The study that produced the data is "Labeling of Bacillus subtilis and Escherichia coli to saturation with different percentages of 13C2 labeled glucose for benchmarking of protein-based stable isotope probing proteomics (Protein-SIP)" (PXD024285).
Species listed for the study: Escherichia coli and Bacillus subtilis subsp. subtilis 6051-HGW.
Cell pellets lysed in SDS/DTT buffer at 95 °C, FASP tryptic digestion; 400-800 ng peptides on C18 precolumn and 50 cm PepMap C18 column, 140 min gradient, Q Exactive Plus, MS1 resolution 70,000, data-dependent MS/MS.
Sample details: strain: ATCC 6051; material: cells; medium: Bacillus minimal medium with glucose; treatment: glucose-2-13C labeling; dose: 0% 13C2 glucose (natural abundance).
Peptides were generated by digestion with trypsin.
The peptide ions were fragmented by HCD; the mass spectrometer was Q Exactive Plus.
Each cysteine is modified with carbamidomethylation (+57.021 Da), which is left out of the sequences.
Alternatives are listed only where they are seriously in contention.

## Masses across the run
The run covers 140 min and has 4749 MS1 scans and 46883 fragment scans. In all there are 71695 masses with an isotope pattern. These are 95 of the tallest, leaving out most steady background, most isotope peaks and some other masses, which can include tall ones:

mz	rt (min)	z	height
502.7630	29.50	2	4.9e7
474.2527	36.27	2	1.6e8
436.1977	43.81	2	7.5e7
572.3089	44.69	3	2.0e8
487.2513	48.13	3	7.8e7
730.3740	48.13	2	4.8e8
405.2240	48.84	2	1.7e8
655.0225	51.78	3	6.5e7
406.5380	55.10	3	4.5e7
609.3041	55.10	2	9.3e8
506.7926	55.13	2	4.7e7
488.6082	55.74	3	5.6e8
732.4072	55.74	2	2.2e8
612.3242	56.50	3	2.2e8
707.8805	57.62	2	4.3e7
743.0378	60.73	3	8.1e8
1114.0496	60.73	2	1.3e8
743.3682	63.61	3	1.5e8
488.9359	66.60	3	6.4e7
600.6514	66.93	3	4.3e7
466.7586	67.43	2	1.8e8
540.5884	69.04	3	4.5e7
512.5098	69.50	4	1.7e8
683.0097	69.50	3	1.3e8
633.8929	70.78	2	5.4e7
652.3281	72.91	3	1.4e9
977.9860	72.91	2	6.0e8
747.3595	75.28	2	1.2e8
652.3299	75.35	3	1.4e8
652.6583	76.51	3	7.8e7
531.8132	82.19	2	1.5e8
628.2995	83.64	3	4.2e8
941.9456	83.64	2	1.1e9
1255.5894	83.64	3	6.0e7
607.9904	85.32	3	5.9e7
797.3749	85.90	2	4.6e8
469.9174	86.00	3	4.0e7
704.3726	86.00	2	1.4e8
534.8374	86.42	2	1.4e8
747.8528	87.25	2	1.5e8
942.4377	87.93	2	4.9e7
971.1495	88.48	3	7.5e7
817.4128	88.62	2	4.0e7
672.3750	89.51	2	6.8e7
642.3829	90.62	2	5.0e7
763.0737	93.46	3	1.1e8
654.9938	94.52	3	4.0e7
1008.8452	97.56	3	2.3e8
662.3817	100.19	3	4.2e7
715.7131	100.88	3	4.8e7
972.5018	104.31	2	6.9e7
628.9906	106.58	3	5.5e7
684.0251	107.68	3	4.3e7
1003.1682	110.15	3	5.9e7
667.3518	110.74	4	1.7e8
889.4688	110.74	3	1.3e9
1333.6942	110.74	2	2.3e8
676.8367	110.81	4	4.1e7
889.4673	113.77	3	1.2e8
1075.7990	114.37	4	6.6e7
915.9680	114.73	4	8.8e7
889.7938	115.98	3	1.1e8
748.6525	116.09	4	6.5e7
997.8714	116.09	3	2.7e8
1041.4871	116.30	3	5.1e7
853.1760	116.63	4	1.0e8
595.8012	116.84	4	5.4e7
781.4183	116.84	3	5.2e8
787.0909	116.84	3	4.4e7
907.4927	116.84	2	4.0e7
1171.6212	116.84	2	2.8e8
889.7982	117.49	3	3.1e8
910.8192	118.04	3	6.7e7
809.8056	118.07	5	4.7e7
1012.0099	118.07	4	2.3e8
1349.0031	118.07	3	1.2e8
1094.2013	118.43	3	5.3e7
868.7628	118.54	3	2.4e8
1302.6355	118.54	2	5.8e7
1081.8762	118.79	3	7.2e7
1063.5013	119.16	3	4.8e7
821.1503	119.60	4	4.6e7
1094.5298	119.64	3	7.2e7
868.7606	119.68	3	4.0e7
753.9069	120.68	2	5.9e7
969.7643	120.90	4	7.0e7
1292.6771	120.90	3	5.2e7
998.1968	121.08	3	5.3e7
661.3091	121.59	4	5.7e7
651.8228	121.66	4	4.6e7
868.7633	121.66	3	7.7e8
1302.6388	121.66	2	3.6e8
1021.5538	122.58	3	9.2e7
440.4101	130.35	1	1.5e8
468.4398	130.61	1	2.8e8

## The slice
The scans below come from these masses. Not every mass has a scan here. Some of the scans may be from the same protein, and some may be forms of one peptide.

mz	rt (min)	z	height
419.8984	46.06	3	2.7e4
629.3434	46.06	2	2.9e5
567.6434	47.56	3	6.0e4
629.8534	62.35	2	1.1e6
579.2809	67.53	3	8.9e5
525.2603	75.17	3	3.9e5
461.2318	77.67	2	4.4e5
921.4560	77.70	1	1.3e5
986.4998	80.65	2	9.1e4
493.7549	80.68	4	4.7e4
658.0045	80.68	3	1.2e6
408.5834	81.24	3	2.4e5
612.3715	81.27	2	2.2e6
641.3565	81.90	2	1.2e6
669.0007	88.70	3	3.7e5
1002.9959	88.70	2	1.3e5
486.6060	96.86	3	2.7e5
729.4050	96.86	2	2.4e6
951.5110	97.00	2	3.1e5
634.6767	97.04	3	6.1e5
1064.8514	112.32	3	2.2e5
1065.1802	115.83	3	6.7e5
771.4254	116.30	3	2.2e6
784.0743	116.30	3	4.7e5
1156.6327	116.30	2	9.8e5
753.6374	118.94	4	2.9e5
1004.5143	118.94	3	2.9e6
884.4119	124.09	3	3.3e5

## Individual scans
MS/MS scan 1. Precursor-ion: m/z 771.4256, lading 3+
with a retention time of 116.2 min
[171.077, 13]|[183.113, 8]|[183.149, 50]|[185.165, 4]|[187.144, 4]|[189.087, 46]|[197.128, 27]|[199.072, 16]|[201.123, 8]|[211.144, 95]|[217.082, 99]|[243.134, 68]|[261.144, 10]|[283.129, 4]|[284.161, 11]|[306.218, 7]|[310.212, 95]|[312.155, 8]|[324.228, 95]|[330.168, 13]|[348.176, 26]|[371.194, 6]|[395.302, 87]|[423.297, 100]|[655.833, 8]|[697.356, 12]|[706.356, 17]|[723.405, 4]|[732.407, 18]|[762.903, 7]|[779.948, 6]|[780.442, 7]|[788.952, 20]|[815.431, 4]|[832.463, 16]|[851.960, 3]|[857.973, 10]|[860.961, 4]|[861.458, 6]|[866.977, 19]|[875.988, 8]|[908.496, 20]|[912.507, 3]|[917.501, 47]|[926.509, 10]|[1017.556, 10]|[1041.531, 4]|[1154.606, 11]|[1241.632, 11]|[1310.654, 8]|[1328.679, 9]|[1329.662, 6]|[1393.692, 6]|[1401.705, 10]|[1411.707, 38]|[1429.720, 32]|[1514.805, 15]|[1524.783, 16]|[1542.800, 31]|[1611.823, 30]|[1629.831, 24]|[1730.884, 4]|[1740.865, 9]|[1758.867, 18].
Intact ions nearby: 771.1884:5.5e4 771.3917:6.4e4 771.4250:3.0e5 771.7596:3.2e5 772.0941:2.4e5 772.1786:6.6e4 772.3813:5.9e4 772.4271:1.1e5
Fragment assignments:
b4: 423.297
internal SE: 217.082
b3: 324.228
internal PLV: 310.212
b2: 211.144
a4: 395.302
y2-H2O: 243.134
a2: 183.149
b17-H2O²⁺: 917.501
internal ST: 189.087
internal VP: 197.128
y3: 348.176
b14²⁺: 788.952
b16-H2O²⁺: 866.977
b13²⁺: 732.407
internal SE-H2O: 199.072
b15²⁺: 832.463
y3-H2O: 330.168
internal ST-H2O: 171.077
y2: 261.144
b19-H2O²⁺: 1017.556
b17²⁺: 926.509
internal LS: 201.123
b16²⁺: 875.988
internal LS-H2O: 183.113
b3-H2O: 306.218
b14-NH3²⁺: 780.442
b14-H2O²⁺: 779.948
b13-H2O²⁺: 723.405
ID: LPLVPLTEDERLSLSSTISEL
Confidence in the match: very strong

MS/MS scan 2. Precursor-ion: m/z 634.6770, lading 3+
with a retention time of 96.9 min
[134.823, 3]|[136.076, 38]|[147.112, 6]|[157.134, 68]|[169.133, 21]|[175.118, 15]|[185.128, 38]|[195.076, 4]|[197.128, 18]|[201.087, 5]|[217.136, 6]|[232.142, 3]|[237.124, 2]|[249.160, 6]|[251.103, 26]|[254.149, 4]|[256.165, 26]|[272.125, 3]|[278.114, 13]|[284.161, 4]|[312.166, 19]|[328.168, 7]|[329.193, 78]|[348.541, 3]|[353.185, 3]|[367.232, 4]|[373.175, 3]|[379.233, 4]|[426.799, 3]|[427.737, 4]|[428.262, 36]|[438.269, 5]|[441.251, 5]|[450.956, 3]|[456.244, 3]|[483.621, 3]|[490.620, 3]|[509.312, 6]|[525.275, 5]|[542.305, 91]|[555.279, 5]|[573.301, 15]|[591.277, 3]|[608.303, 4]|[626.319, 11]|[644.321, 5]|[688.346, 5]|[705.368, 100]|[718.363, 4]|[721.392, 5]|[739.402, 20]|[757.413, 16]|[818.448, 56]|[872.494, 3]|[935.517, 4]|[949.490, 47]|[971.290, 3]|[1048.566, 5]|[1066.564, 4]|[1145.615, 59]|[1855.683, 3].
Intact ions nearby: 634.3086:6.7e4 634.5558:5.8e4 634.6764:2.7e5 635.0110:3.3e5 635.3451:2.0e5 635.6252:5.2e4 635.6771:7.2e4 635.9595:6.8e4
Fragment assignments:
y6: 705.368
y5: 542.305
y3: 329.193
a2: 157.134
y10: 1145.615
y7: 818.448
y8: 949.490
b2: 185.128
imm(Y): 136.076
y4: 428.262
b3: 256.165
internal PV-CO: 169.133
b8-H2O: 739.402
y3-NH3: 312.166
internal PV: 197.128
b8: 757.413
y10²⁺: 573.301
y1: 175.118
internal YN: 278.114
b7-H2O: 626.319
internal PVM: 328.168
b7: 644.321
y9: 1048.566
y6-NH3: 688.346
internal AE: 201.087
y5-NH3: 525.275
internal LPVM: 441.251
b10-H2O: 935.517
internal VPG: 254.149
internal PVMLYN: 718.363
b11-H2O: 1066.564
y2: 232.142
y6²⁺: 353.185
b5: 456.244
internal AAE: 272.125
ID: AIAAETSLPVMLYNVPGR
Confidence in the match: very strong

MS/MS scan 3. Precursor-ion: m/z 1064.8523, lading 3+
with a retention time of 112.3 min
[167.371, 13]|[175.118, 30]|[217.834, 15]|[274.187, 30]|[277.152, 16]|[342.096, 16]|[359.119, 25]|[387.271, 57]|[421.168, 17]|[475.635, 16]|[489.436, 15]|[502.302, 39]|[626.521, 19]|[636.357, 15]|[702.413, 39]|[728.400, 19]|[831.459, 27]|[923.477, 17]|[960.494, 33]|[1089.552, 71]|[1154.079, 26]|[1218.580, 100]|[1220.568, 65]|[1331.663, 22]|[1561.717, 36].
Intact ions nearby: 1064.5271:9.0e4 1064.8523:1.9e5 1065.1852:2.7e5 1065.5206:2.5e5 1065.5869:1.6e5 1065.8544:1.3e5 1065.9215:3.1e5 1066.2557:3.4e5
Fragment assignments:
y10: 1218.580
y9: 1089.552
b12: 1220.568
y3: 387.271
y4: 502.302
y6: 702.413
y13: 1561.717
y8: 960.494
y1: 175.118
y2: 274.187
y7: 831.459
internal QDD: 359.119
y11: 1331.663
b7-NH3: 728.400
b2: 277.152
ID: YLLANGLGSDTDIAVQDDIEEEESLDIVR
Confidence in the match: strong

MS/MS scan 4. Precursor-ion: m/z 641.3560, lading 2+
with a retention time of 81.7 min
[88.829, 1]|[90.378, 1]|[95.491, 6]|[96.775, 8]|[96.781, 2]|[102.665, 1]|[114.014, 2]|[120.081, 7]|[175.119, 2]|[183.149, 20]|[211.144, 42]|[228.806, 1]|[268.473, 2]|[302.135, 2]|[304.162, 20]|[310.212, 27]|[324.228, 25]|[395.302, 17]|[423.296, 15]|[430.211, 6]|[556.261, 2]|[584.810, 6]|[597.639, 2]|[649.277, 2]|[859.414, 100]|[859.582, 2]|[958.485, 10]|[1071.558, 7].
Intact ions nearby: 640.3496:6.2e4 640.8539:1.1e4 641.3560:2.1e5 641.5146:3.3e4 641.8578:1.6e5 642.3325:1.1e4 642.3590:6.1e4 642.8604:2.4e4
Against scan 1, this peptide measures about 1030.56 Da lighter. Recurring here: scan 1's b2, b3 and b4.
Fragment assignments:
y7: 859.414
b2: 211.144
internal PLV: 310.212
b3: 324.228
a2: 183.149
y2: 304.162
a4: 395.302
b4: 423.296
y8: 958.485
y9: 1071.558
y7²⁺: 430.211
y10²⁺: 584.810
y5: 649.277
y1: 175.119
internal PLTED: 556.261
ID: LPLVPLTEDER
Confidence in the match: very strong

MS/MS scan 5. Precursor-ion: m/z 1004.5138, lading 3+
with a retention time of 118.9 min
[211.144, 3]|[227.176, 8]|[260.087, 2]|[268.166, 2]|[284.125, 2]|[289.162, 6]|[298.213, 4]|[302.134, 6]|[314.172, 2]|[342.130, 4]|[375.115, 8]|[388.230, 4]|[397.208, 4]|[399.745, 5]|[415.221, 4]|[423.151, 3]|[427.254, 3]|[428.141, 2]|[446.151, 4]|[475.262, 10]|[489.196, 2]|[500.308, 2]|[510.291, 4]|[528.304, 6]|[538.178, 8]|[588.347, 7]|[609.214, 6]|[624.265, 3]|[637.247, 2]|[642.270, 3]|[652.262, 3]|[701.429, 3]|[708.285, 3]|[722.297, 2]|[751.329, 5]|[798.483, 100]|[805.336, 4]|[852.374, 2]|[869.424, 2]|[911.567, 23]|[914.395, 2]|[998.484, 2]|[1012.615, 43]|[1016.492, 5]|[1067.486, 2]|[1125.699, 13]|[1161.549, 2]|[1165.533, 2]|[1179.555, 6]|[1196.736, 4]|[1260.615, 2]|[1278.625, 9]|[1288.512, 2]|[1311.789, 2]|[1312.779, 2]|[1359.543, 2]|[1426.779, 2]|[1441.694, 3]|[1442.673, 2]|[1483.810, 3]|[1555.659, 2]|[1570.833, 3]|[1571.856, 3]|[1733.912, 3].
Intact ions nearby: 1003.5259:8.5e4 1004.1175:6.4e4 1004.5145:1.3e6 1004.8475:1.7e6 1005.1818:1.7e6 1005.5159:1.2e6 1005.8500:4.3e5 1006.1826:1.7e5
Fragment assignments:
y8: 798.483
y10: 1012.615
y9: 911.567
y11: 1125.699
y5: 475.262
b11: 1278.625
b2: 227.176
internal SGDD: 375.115
y6: 588.347
b10: 1179.555
b5: 528.304
y3: 289.162
internal AET: 302.134
b9: 1016.492
y8²⁺: 399.745
internal PEDFYV: 751.329
internal PED: 342.130
y4: 388.230
y12: 1196.736
b3: 298.213
b5-H2O: 510.291
internal IAET: 415.221
b4: 427.254
internal PEDFY: 652.262
internal LP: 211.144
internal YSGD: 423.151
b12: 1441.694
y15: 1483.810
y16: 1570.833
y7: 701.429
y17: 1733.912
a5: 500.308
b11-H2O: 1260.615
internal IAE: 314.172
internal AET-H2O: 284.125
b8: 869.424
internal PEDF: 489.196
b9-H2O: 998.484
internal SGD: 260.087
y14: 1426.779
b10-H2O: 1161.549
ID: IIAETPEDFYVYSGDDALTLPILSVGGR
Confidence in the match: very strong

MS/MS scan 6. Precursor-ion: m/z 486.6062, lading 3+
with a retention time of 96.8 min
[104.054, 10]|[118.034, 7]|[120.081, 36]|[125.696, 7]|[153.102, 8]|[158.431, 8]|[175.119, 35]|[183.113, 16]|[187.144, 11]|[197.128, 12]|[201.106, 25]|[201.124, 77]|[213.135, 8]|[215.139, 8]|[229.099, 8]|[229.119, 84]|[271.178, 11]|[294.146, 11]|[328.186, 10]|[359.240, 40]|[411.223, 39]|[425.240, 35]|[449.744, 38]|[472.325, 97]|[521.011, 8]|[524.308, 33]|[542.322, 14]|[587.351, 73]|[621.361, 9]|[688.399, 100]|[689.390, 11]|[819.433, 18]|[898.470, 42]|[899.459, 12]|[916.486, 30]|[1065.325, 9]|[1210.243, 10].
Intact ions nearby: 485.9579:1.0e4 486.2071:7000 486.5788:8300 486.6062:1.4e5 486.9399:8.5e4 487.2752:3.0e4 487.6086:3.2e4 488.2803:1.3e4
Fragment assignments:
y6: 688.399
y4: 472.325
b2: 229.119
a2: 201.124
y5: 587.351
y8-H2O: 898.470
y3: 359.240
b4-H2O: 411.223
y8-H2O²⁺: 449.744
y1: 175.119
b5-H2O: 524.308
y8: 916.486
internal PM-CO: 201.106
y7: 819.433
b5: 542.322
internal TI-H2O: 197.128
y8-NH3: 899.459
internal TI-CO: 187.144
y2-NH3: 271.178
b3: 328.186
imm(M): 104.054
b6-H2O: 621.361
internal TI: 215.139
internal PM: 229.099
ID: VEVTIPMTDLALR
Confidence in the match: very strong

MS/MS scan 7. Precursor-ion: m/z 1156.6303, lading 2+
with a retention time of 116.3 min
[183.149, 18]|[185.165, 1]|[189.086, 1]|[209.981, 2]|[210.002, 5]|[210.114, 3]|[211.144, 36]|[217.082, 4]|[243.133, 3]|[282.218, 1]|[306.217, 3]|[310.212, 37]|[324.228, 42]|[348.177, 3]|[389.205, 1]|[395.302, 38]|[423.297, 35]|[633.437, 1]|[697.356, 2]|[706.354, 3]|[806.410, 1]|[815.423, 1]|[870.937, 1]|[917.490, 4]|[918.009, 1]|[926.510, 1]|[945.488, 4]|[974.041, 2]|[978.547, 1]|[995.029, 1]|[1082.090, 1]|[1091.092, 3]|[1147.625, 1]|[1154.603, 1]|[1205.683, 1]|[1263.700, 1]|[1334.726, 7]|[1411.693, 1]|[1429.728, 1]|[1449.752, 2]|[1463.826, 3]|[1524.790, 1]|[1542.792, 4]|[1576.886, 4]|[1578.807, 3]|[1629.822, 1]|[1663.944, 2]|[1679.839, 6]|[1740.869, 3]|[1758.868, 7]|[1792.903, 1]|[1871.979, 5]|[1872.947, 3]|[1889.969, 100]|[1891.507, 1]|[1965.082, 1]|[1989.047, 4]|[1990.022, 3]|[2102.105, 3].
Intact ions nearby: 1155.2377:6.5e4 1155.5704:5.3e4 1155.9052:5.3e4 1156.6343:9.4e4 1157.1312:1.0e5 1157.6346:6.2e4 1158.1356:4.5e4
The same neutral mass as scan 1, at another charge and at about the same time. Recurring here: scan 1's b2, b3, b4, b17²⁺ and y3.
Fragment assignments:
y17: 1889.969
b3: 324.228
a4: 395.302
internal PLV: 310.212
b2: 211.144
b4: 423.297
a2: 183.149
y12: 1334.726
y15: 1679.839
y17-H2O: 1871.979
y17²⁺: 945.488
b14: 1576.886
b17-H2O²⁺: 917.490
y18: 1989.047
internal SE: 217.082
b3-H2O: 306.217
b13: 1463.826
y17-NH3: 1872.947
y14: 1578.807
y19: 2102.105
y2-H2O: 243.133
y3: 348.177
b20²⁺: 1091.092
y13: 1449.752
b18-H2O²⁺: 974.041
b15: 1663.944
internal ST: 189.086
y16: 1792.903
b6: 633.437
b11: 1263.700
b9: 978.547
precursor-H2O²⁺: 1147.625
y11: 1205.683
y18²⁺: 995.029
internal LSST: 389.205
b18: 1965.082
b17-NH3²⁺: 918.009
b17²⁺: 926.510
b20-H2O²⁺: 1082.090
ID: LPLVPLTEDERLSLSSTISEL
Confidence in the match: very strong

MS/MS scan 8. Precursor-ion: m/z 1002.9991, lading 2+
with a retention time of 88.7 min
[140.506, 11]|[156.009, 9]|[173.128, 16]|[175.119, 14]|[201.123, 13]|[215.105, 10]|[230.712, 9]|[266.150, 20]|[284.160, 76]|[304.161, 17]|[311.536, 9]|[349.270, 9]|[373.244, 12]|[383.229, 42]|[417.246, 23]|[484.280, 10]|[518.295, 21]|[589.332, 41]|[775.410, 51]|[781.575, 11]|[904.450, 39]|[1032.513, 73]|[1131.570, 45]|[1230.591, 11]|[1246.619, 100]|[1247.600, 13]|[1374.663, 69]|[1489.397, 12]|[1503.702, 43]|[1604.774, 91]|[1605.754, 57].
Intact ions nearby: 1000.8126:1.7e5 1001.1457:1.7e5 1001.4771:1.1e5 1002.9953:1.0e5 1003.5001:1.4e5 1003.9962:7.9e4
Fragment assignments:
y10: 1246.619
y13: 1604.774
b3-H2O: 284.160
y8: 1032.513
y11: 1374.663
y6: 775.410
y9: 1131.570
y12: 1503.702
b4-H2O: 383.229
y5: 589.332
y7: 904.450
y3: 417.246
y4: 518.295
y2: 304.161
a2: 173.128
y1: 175.119
b2: 201.123
b11: 1230.591
b5-H2O: 484.280
ID: LSTVTEQDVQEWATIER
Confidence in the match: very strong

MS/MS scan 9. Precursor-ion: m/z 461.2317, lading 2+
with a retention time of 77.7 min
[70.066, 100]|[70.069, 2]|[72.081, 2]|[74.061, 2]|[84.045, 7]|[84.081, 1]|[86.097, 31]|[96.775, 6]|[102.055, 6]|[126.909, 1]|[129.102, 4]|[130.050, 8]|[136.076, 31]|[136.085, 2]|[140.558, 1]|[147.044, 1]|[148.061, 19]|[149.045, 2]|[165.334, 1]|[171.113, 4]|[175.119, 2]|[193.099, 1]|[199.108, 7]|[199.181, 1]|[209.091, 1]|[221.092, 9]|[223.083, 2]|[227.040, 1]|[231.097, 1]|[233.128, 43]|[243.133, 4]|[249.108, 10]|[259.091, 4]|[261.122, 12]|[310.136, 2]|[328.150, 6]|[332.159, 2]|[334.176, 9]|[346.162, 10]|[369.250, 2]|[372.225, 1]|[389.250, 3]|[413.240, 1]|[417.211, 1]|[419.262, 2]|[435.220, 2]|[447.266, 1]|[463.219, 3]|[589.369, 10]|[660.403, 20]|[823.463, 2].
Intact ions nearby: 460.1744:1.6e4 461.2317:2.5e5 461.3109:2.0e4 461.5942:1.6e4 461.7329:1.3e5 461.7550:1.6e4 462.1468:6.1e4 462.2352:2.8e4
Fragment assignments:
imm(P): 70.066
imm(Y): 136.076
imm(L/I): 86.097
y1: 148.061
y3: 346.162
y2: 249.108
b2: 221.092
b3: 334.176
y1-H2O: 130.050
internal PT: 199.108
imm(E-H2O): 84.045
y3-H2O: 328.150
imm(E): 102.055
internal GL: 171.113
internal IE: 243.133
imm(T): 74.061
internal GLIE: 413.240
a2: 193.099
y2-H2O: 231.097
ID: YGLIEPTE
Confidence in the match: very strong

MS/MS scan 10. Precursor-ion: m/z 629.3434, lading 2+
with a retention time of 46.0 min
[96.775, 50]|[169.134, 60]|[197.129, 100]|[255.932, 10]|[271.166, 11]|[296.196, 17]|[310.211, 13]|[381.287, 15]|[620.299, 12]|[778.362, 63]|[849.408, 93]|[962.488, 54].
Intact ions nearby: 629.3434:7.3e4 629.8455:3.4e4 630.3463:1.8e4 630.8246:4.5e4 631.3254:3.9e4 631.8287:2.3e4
Fragment assignments:
b2: 197.129
y9: 849.408
y8: 778.362
a2: 169.134
y10: 962.488
b3: 296.196
internal PVI: 310.211
y6: 620.299
ID: VPVIAGTGSNNTK
Confidence in the match: strong

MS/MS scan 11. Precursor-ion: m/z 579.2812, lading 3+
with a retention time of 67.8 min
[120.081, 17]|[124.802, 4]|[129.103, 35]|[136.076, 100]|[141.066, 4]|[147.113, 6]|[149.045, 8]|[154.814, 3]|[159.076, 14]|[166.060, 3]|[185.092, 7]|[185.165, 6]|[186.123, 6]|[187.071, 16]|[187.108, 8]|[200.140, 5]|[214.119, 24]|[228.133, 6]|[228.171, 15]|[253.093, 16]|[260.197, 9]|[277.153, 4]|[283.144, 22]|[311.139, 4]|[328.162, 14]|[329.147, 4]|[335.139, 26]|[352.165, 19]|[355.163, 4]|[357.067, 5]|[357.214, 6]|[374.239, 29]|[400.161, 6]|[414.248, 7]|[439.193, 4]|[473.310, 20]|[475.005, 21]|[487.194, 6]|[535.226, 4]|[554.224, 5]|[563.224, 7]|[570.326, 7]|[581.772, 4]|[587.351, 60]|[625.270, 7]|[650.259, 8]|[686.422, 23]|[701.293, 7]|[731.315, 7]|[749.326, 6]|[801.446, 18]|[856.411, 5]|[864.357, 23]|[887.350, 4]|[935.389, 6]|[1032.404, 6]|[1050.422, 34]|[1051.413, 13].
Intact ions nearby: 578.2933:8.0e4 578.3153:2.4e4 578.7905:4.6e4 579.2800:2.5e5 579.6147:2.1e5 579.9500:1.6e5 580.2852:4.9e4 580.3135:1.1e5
Fragment assignments:
imm(Y): 136.076
y5: 587.351
y1-H2O: 129.103
b9: 1050.422
y3: 374.239
internal VN: 214.119
y6: 686.422
b7: 864.357
a2: 283.144
y4: 473.310
y7: 801.446
imm(F): 120.081
internal DH: 253.093
internal DA: 187.071
internal DA-CO: 159.076
internal NVN: 328.162
y2: 260.197
internal SV: 187.108
b5: 650.259
y5-NH3: 570.326
b6-H2O: 731.315
b4: 563.224
y3-NH3: 357.214
internal FDHS: 487.194
b8: 935.389
y1: 147.113
internal NL: 228.133
internal VN-CO: 186.123
internal FDH: 400.161
b9-H2O: 1032.404
b6: 749.326
internal NL-CO: 200.140
internal DVN: 329.147
a4: 535.226
internal DHSV: 439.193
b2: 311.139
ID: YFDHSVDADVNVNLK
Confidence in the match: very strong

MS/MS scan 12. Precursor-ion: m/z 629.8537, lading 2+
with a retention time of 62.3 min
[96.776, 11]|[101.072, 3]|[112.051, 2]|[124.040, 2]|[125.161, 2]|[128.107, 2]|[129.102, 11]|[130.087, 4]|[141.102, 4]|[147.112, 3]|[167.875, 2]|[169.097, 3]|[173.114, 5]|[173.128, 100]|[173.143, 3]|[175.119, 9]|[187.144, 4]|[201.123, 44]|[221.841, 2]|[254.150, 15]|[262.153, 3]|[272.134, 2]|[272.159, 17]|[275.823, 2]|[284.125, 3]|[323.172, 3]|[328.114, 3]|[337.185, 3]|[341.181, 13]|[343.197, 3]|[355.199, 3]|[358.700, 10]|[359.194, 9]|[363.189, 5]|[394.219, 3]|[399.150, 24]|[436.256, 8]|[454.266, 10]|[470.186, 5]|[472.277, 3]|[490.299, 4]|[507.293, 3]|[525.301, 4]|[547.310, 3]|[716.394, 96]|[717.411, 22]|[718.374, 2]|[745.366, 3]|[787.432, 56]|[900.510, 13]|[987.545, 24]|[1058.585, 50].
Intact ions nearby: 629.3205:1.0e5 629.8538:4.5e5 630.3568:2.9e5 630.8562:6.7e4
Fragment assignments:
a2: 173.128
y6: 716.394
y7: 787.432
y10: 1058.585
b2: 201.123
y9: 987.545
b3: 272.159
b3-H2O: 254.150
y8: 900.510
b4-H2O: 341.181
y6²⁺: 358.700
b5-H2O: 454.266
y1: 175.119
b4: 359.194
y4: 490.299
internal AP-CO: 141.102
b6-H2O: 525.301
y7²⁺: 394.219
b5: 472.277
internal AP: 169.097
internal ASLA: 343.197
ID: TVASLAPETTIR
Confidence in the match: very strong

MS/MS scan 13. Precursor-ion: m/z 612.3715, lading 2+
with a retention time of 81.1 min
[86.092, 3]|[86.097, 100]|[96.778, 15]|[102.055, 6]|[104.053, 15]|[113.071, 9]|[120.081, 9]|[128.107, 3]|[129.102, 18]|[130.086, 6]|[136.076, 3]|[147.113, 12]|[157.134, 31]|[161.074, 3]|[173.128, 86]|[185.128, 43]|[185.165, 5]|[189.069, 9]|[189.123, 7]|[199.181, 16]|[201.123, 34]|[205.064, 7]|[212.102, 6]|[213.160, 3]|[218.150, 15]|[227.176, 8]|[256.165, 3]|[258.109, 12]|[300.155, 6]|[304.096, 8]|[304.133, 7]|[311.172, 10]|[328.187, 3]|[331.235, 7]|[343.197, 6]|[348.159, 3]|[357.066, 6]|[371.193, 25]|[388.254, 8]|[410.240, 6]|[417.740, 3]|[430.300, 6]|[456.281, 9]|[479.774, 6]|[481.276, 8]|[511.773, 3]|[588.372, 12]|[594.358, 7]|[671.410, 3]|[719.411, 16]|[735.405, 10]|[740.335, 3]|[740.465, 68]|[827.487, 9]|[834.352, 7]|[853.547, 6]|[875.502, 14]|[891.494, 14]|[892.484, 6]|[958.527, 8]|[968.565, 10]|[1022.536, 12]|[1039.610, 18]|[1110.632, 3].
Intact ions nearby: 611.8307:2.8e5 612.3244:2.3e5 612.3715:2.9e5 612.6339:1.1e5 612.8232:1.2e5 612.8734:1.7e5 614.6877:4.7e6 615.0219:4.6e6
Fragment assignments:
imm(L/I): 86.097
y7: 740.465
b2: 185.128
a2: 157.134
b4: 371.193
y10: 1039.610
y1-H2O: 129.102
b9-H2O: 875.502
internal AAD: 258.109
y1: 147.113
y9: 968.565
internal PNV: 311.172
internal PNVVA: 481.276
internal PNVVAI: 594.358
y3: 331.235
y8: 853.547
a4: 343.197
y1-NH3: 130.086
internal ADI: 300.155
internal PNVV: 410.240
internal PN: 212.102
y4: 430.300
b3: 256.165
ID: LAADIPNVVAIK
Confidence in the match: very strong
Another precursor seems to contribute: SIM[Oxidation]GVMSLGIAK [z=2] - b2 201.123, y2 218.150, b3 348.159, y4 388.254, y6 588.372, y7 719.411, y10 1022.536

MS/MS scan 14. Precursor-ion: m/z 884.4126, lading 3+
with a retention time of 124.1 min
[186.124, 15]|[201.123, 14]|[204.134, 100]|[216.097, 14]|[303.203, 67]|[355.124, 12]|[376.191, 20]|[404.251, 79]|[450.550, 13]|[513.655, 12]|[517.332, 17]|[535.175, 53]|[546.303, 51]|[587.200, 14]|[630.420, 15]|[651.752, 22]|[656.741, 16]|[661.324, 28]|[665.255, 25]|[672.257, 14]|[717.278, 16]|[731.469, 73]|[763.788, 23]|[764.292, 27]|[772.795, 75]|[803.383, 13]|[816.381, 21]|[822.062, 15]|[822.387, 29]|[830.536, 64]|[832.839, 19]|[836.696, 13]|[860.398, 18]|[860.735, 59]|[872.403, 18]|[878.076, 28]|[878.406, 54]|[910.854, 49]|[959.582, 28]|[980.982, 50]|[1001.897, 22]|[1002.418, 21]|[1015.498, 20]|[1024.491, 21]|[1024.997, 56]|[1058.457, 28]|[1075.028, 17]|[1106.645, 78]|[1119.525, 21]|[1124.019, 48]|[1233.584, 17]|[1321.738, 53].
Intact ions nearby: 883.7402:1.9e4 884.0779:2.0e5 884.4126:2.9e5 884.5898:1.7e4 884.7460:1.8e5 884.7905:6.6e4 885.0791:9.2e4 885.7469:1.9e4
Fragment assignments: nothing assigned
ID: unassigned

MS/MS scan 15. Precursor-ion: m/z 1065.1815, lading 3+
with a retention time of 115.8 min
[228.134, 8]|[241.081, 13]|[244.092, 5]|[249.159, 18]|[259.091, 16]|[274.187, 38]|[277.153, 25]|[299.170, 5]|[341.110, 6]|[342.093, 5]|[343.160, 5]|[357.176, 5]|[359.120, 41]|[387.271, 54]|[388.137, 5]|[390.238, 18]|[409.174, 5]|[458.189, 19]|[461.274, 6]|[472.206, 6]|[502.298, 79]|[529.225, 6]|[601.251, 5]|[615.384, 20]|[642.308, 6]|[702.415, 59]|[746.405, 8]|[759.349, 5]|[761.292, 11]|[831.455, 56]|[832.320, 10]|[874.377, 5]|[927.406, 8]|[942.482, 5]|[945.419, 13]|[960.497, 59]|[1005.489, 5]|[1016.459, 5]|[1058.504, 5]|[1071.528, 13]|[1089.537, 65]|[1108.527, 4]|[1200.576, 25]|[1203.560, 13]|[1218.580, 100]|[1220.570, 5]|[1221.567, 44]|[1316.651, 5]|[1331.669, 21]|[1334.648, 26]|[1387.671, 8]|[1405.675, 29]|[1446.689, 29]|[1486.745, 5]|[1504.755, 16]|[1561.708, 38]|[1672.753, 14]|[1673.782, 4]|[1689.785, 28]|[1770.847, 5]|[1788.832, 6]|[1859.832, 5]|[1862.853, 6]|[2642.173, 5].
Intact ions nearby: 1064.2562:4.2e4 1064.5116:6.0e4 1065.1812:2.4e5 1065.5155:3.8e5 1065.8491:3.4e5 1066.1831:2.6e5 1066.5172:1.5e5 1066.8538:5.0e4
Against scan 3, the neutral mass is about 0.99 Da heavier. Recurring here: scan 3's y4, y6, y7, y8, y9, y10, y11 and y13. Shifted by that mass: that scan's b12 to 1221.567.
Fragment assignments:
y10: 1218.580
y4: 502.298
y9: 1089.537
y6: 702.415
y8: 960.497
y7: 831.455
y3: 387.271
b12: 1221.567
internal QDD: 359.120
y2: 274.187
y13: 1561.708
b14: 1405.675
y12: 1446.689
y14: 1689.785
b13: 1334.648
b2: 277.153
y10-H2O: 1200.576
y11: 1331.669
y5: 615.384
internal VQDD: 458.189
b3: 390.238
a2: 249.159
b15: 1504.755
internal EE: 259.091
y14-NH3: 1672.753
b12-H2O: 1203.560
internal EE-H2O: 241.081
y9-H2O: 1071.528
internal VQ: 228.134
b7: 746.405
b14-H2O: 1387.671
b4: 461.274
b18: 1862.853
y15: 1788.832
internal QDDI: 472.206
internal LAN[Deamidated]G: 357.176
y8-H2O: 942.482
internal EEE: 388.137
internal QD: 244.092
y15-H2O: 1770.847
internal AVQ: 299.170
b15-H2O: 1486.745
b13-H2O: 1316.651
internal VQD: 343.160
b10: 1005.489
ID: YLLAN[Deamidated]GLGSDTDIAVQDDIEEEESLDIVR
Confidence in the match: strong

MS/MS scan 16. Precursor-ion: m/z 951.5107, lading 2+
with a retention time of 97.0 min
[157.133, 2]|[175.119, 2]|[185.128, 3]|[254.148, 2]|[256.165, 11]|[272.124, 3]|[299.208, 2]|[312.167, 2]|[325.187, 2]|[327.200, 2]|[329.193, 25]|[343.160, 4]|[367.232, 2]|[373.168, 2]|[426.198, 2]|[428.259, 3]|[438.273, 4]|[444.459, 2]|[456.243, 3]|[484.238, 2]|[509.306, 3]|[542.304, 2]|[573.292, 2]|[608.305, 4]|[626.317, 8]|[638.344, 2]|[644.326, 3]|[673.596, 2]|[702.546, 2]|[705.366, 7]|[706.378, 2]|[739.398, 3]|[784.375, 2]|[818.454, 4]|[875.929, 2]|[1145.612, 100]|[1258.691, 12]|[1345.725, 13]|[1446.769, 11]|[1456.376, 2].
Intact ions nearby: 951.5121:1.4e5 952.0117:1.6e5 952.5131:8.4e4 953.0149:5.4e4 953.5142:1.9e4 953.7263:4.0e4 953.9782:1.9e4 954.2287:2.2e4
Same neutral mass as scan 2, in a different charge state and at about the same time. Shared peaks include scan 2's b7, y1, y3, y4, y5, y6, y7 and y10.
Fragment assignments:
y10: 1145.612
y3: 329.193
y12: 1345.725
y11: 1258.691
b3: 256.165
y13: 1446.769
b7-H2O: 626.317
y6: 705.366
y7: 818.454
b2: 185.128
b8-H2O: 739.398
b7: 644.326
y4: 428.259
b5: 456.243
internal AAE: 272.124
b4: 327.200
a2: 157.133
y5: 542.304
internal VPG: 254.148
internal AAET: 373.168
a4: 299.208
y1: 175.119
y3-NH3: 312.167
ID: AIAAETSLPVMLYNVPGR
Confidence in the match: very strong

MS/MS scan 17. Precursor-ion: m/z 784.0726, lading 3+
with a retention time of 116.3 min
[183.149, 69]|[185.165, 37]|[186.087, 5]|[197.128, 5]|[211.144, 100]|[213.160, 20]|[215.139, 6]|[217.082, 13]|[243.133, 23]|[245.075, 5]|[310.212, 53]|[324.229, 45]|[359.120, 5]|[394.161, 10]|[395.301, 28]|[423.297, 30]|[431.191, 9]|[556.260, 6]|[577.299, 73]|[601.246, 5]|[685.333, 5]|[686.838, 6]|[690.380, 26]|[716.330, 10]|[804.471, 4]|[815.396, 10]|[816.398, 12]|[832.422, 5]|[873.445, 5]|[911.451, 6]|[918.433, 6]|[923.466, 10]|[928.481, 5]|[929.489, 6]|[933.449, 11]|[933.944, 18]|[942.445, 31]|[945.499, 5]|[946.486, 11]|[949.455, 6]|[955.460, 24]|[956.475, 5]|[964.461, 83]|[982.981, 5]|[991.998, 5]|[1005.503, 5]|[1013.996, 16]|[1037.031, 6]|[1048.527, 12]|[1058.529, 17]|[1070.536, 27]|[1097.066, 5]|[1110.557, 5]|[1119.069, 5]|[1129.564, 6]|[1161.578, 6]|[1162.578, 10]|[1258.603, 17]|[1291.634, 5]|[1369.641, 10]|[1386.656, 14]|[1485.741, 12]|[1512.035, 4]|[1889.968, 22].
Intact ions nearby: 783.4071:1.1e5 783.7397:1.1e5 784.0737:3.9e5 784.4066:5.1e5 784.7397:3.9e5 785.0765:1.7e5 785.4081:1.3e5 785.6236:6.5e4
Fragment assignments:
b2: 211.144
y17²⁺: 964.461
a2: 183.149
internal PLV: 310.212
b3: 324.229
internal LV-CO: 185.165
b4: 423.297
a4: 395.301
y19²⁺: 1070.536
y17-H2O²⁺: 955.460
y2-H2O: 243.133
b17: 1889.968
internal LV: 213.160
y18²⁺: 1013.996
internal SE: 217.082
y12²⁺: 686.838
b19-NH3²⁺: 1037.031
internal LT: 215.139
internal PLTED: 556.260
y20-NH3²⁺: 1110.557
internal ED: 245.075
y20²⁺: 1119.069
internal VP: 197.128
ID: LPLVPLTEDERLSLSSTISEL and a calcium ion in place of two protons (+37.947 Da), position not fixed by the fragments
Confidence in the match: weak

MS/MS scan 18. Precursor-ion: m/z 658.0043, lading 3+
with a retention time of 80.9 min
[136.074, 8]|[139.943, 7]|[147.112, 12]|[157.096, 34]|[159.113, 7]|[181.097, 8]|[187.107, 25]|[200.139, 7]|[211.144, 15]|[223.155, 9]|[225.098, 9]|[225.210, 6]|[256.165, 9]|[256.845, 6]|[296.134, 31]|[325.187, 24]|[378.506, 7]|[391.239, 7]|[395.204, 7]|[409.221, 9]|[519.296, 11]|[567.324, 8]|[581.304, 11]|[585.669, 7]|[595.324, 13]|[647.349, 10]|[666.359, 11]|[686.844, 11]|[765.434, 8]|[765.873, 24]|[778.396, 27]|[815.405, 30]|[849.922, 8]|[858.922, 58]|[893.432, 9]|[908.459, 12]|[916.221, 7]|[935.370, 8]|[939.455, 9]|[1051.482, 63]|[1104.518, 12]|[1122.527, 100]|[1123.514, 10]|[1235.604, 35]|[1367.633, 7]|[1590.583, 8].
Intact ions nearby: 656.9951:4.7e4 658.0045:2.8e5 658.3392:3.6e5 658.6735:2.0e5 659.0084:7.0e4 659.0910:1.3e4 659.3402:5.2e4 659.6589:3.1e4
Fragment assignments:
y10: 1122.527
y9: 1051.482
y16²⁺: 858.922
y11: 1235.604
b2: 157.096
internal ASH: 296.134
y15²⁺: 815.405
y6: 778.396
internal VS: 187.107
y14²⁺: 765.873
b4-H2O: 325.187
y17²⁺: 908.459
y1: 147.112
y10-H2O: 1104.518
y12²⁺: 686.844
y4: 519.296
y5: 647.349
internal SH: 225.098
y7: 893.432
b3: 256.165
internal ASHI: 409.221
y16-H2O²⁺: 849.922
internal VS-CO: 159.113
y3: 391.239
internal VASH: 395.204
ID: GVVSVASHIAGTDMQQMIK
Confidence in the match: very strong

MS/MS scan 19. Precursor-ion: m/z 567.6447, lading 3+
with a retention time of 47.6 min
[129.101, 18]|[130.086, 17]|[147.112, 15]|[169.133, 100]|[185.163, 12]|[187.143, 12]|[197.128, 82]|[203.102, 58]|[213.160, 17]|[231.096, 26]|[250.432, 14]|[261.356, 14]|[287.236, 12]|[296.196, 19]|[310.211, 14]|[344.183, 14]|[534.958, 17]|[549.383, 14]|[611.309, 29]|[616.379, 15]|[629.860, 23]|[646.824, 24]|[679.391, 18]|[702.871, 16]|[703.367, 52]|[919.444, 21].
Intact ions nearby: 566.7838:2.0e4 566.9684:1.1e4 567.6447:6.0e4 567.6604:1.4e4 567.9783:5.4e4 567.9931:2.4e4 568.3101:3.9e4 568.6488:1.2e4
Fragment assignments:
a2: 169.133
b2: 197.128
y14²⁺: 703.367
y12²⁺: 611.309
y13²⁺: 646.824
b3: 296.196
y1-H2O: 129.101
internal VI: 213.160
y1-NH3: 130.086
y1: 147.112
internal PVI: 310.211
internal VI-CO: 185.163
ID: VPVIAGTGSNNTKDSIK
Confidence in the match: strong

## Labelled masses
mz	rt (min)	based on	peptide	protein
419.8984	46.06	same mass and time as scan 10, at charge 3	VPVIAGTGSNNTK	dapA
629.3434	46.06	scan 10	VPVIAGTGSNNTK	dapA
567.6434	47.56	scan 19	VPVIAGTGSNNTKDSIK	dapA
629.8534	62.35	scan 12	TVASLAPETTIR	dapA
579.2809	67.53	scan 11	YFDHSVDADVNVNLK	yvyD
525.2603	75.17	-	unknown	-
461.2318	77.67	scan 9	YGLIEPTE	yvyD
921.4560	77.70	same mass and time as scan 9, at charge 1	YGLIEPTE	yvyD
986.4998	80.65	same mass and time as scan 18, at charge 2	GVVSVASHIAGTDMQQMIK	dapA
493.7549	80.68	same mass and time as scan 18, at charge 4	GVVSVASHIAGTDMQQMIK	dapA
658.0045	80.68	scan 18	GVVSVASHIAGTDMQQMIK	dapA
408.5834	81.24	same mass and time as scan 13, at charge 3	LAADIPNVVAIK	dapA
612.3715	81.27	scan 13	LAADIPNVVAIK	dapA
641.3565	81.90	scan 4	LPLVPLTEDER	dapA
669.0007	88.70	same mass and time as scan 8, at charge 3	LSTVTEQDVQEWATIER	thiM
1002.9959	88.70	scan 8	LSTVTEQDVQEWATIER	thiM
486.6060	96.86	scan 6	VEVTIPMTDLALR	yvyD
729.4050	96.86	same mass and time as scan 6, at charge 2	VEVTIPMTDLALR	yvyD
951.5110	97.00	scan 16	AIAAETSLPVMLYNVPGR	dapA
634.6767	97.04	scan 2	AIAAETSLPVMLYNVPGR	dapA
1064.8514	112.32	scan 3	YLLANGLGSDTDIAVQDDIEEEESLDIVR	yvyD
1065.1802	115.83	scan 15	YLLAN[Deamidated]GLGSDTDIAVQDDIEEEESLDIVR	yvyD
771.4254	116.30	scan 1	LPLVPLTEDERLSLSSTISEL	dapA
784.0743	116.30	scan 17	LPLVPLTEDERLSLSSTISEL plus a calcium ion in place of two protons (+37.947 Da), site not determined (only a guess)	dapA, if the peptide is right
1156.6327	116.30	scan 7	LPLVPLTEDERLSLSSTISEL	dapA
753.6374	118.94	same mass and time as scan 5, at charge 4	IIAETPEDFYVYSGDDALTLPILSVGGR	dapA
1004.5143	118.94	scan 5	IIAETPEDFYVYSGDDALTLPILSVGGR	dapA
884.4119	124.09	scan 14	unknown	-

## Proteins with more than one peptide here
- Scans 1, 2, 4, 5, 7, 10, 12, 13, 16, 18 and 19: 9 peptides of 4-hydroxy-tetrahydrodipicolinate synthase (dapA, Q04796). These scans cover residues 72-88, 122-163, 175-221 and 270-290 of its 290 residues. Scan 17 may belong here too.
- Scans 3, 6, 9, 11 and 15: 4 peptides of Ribosome hibernation promotion factor (yvyD, P28368). These scans cover residues 30-44, 53-65, 107-135 and 182-189 of its 189 residues.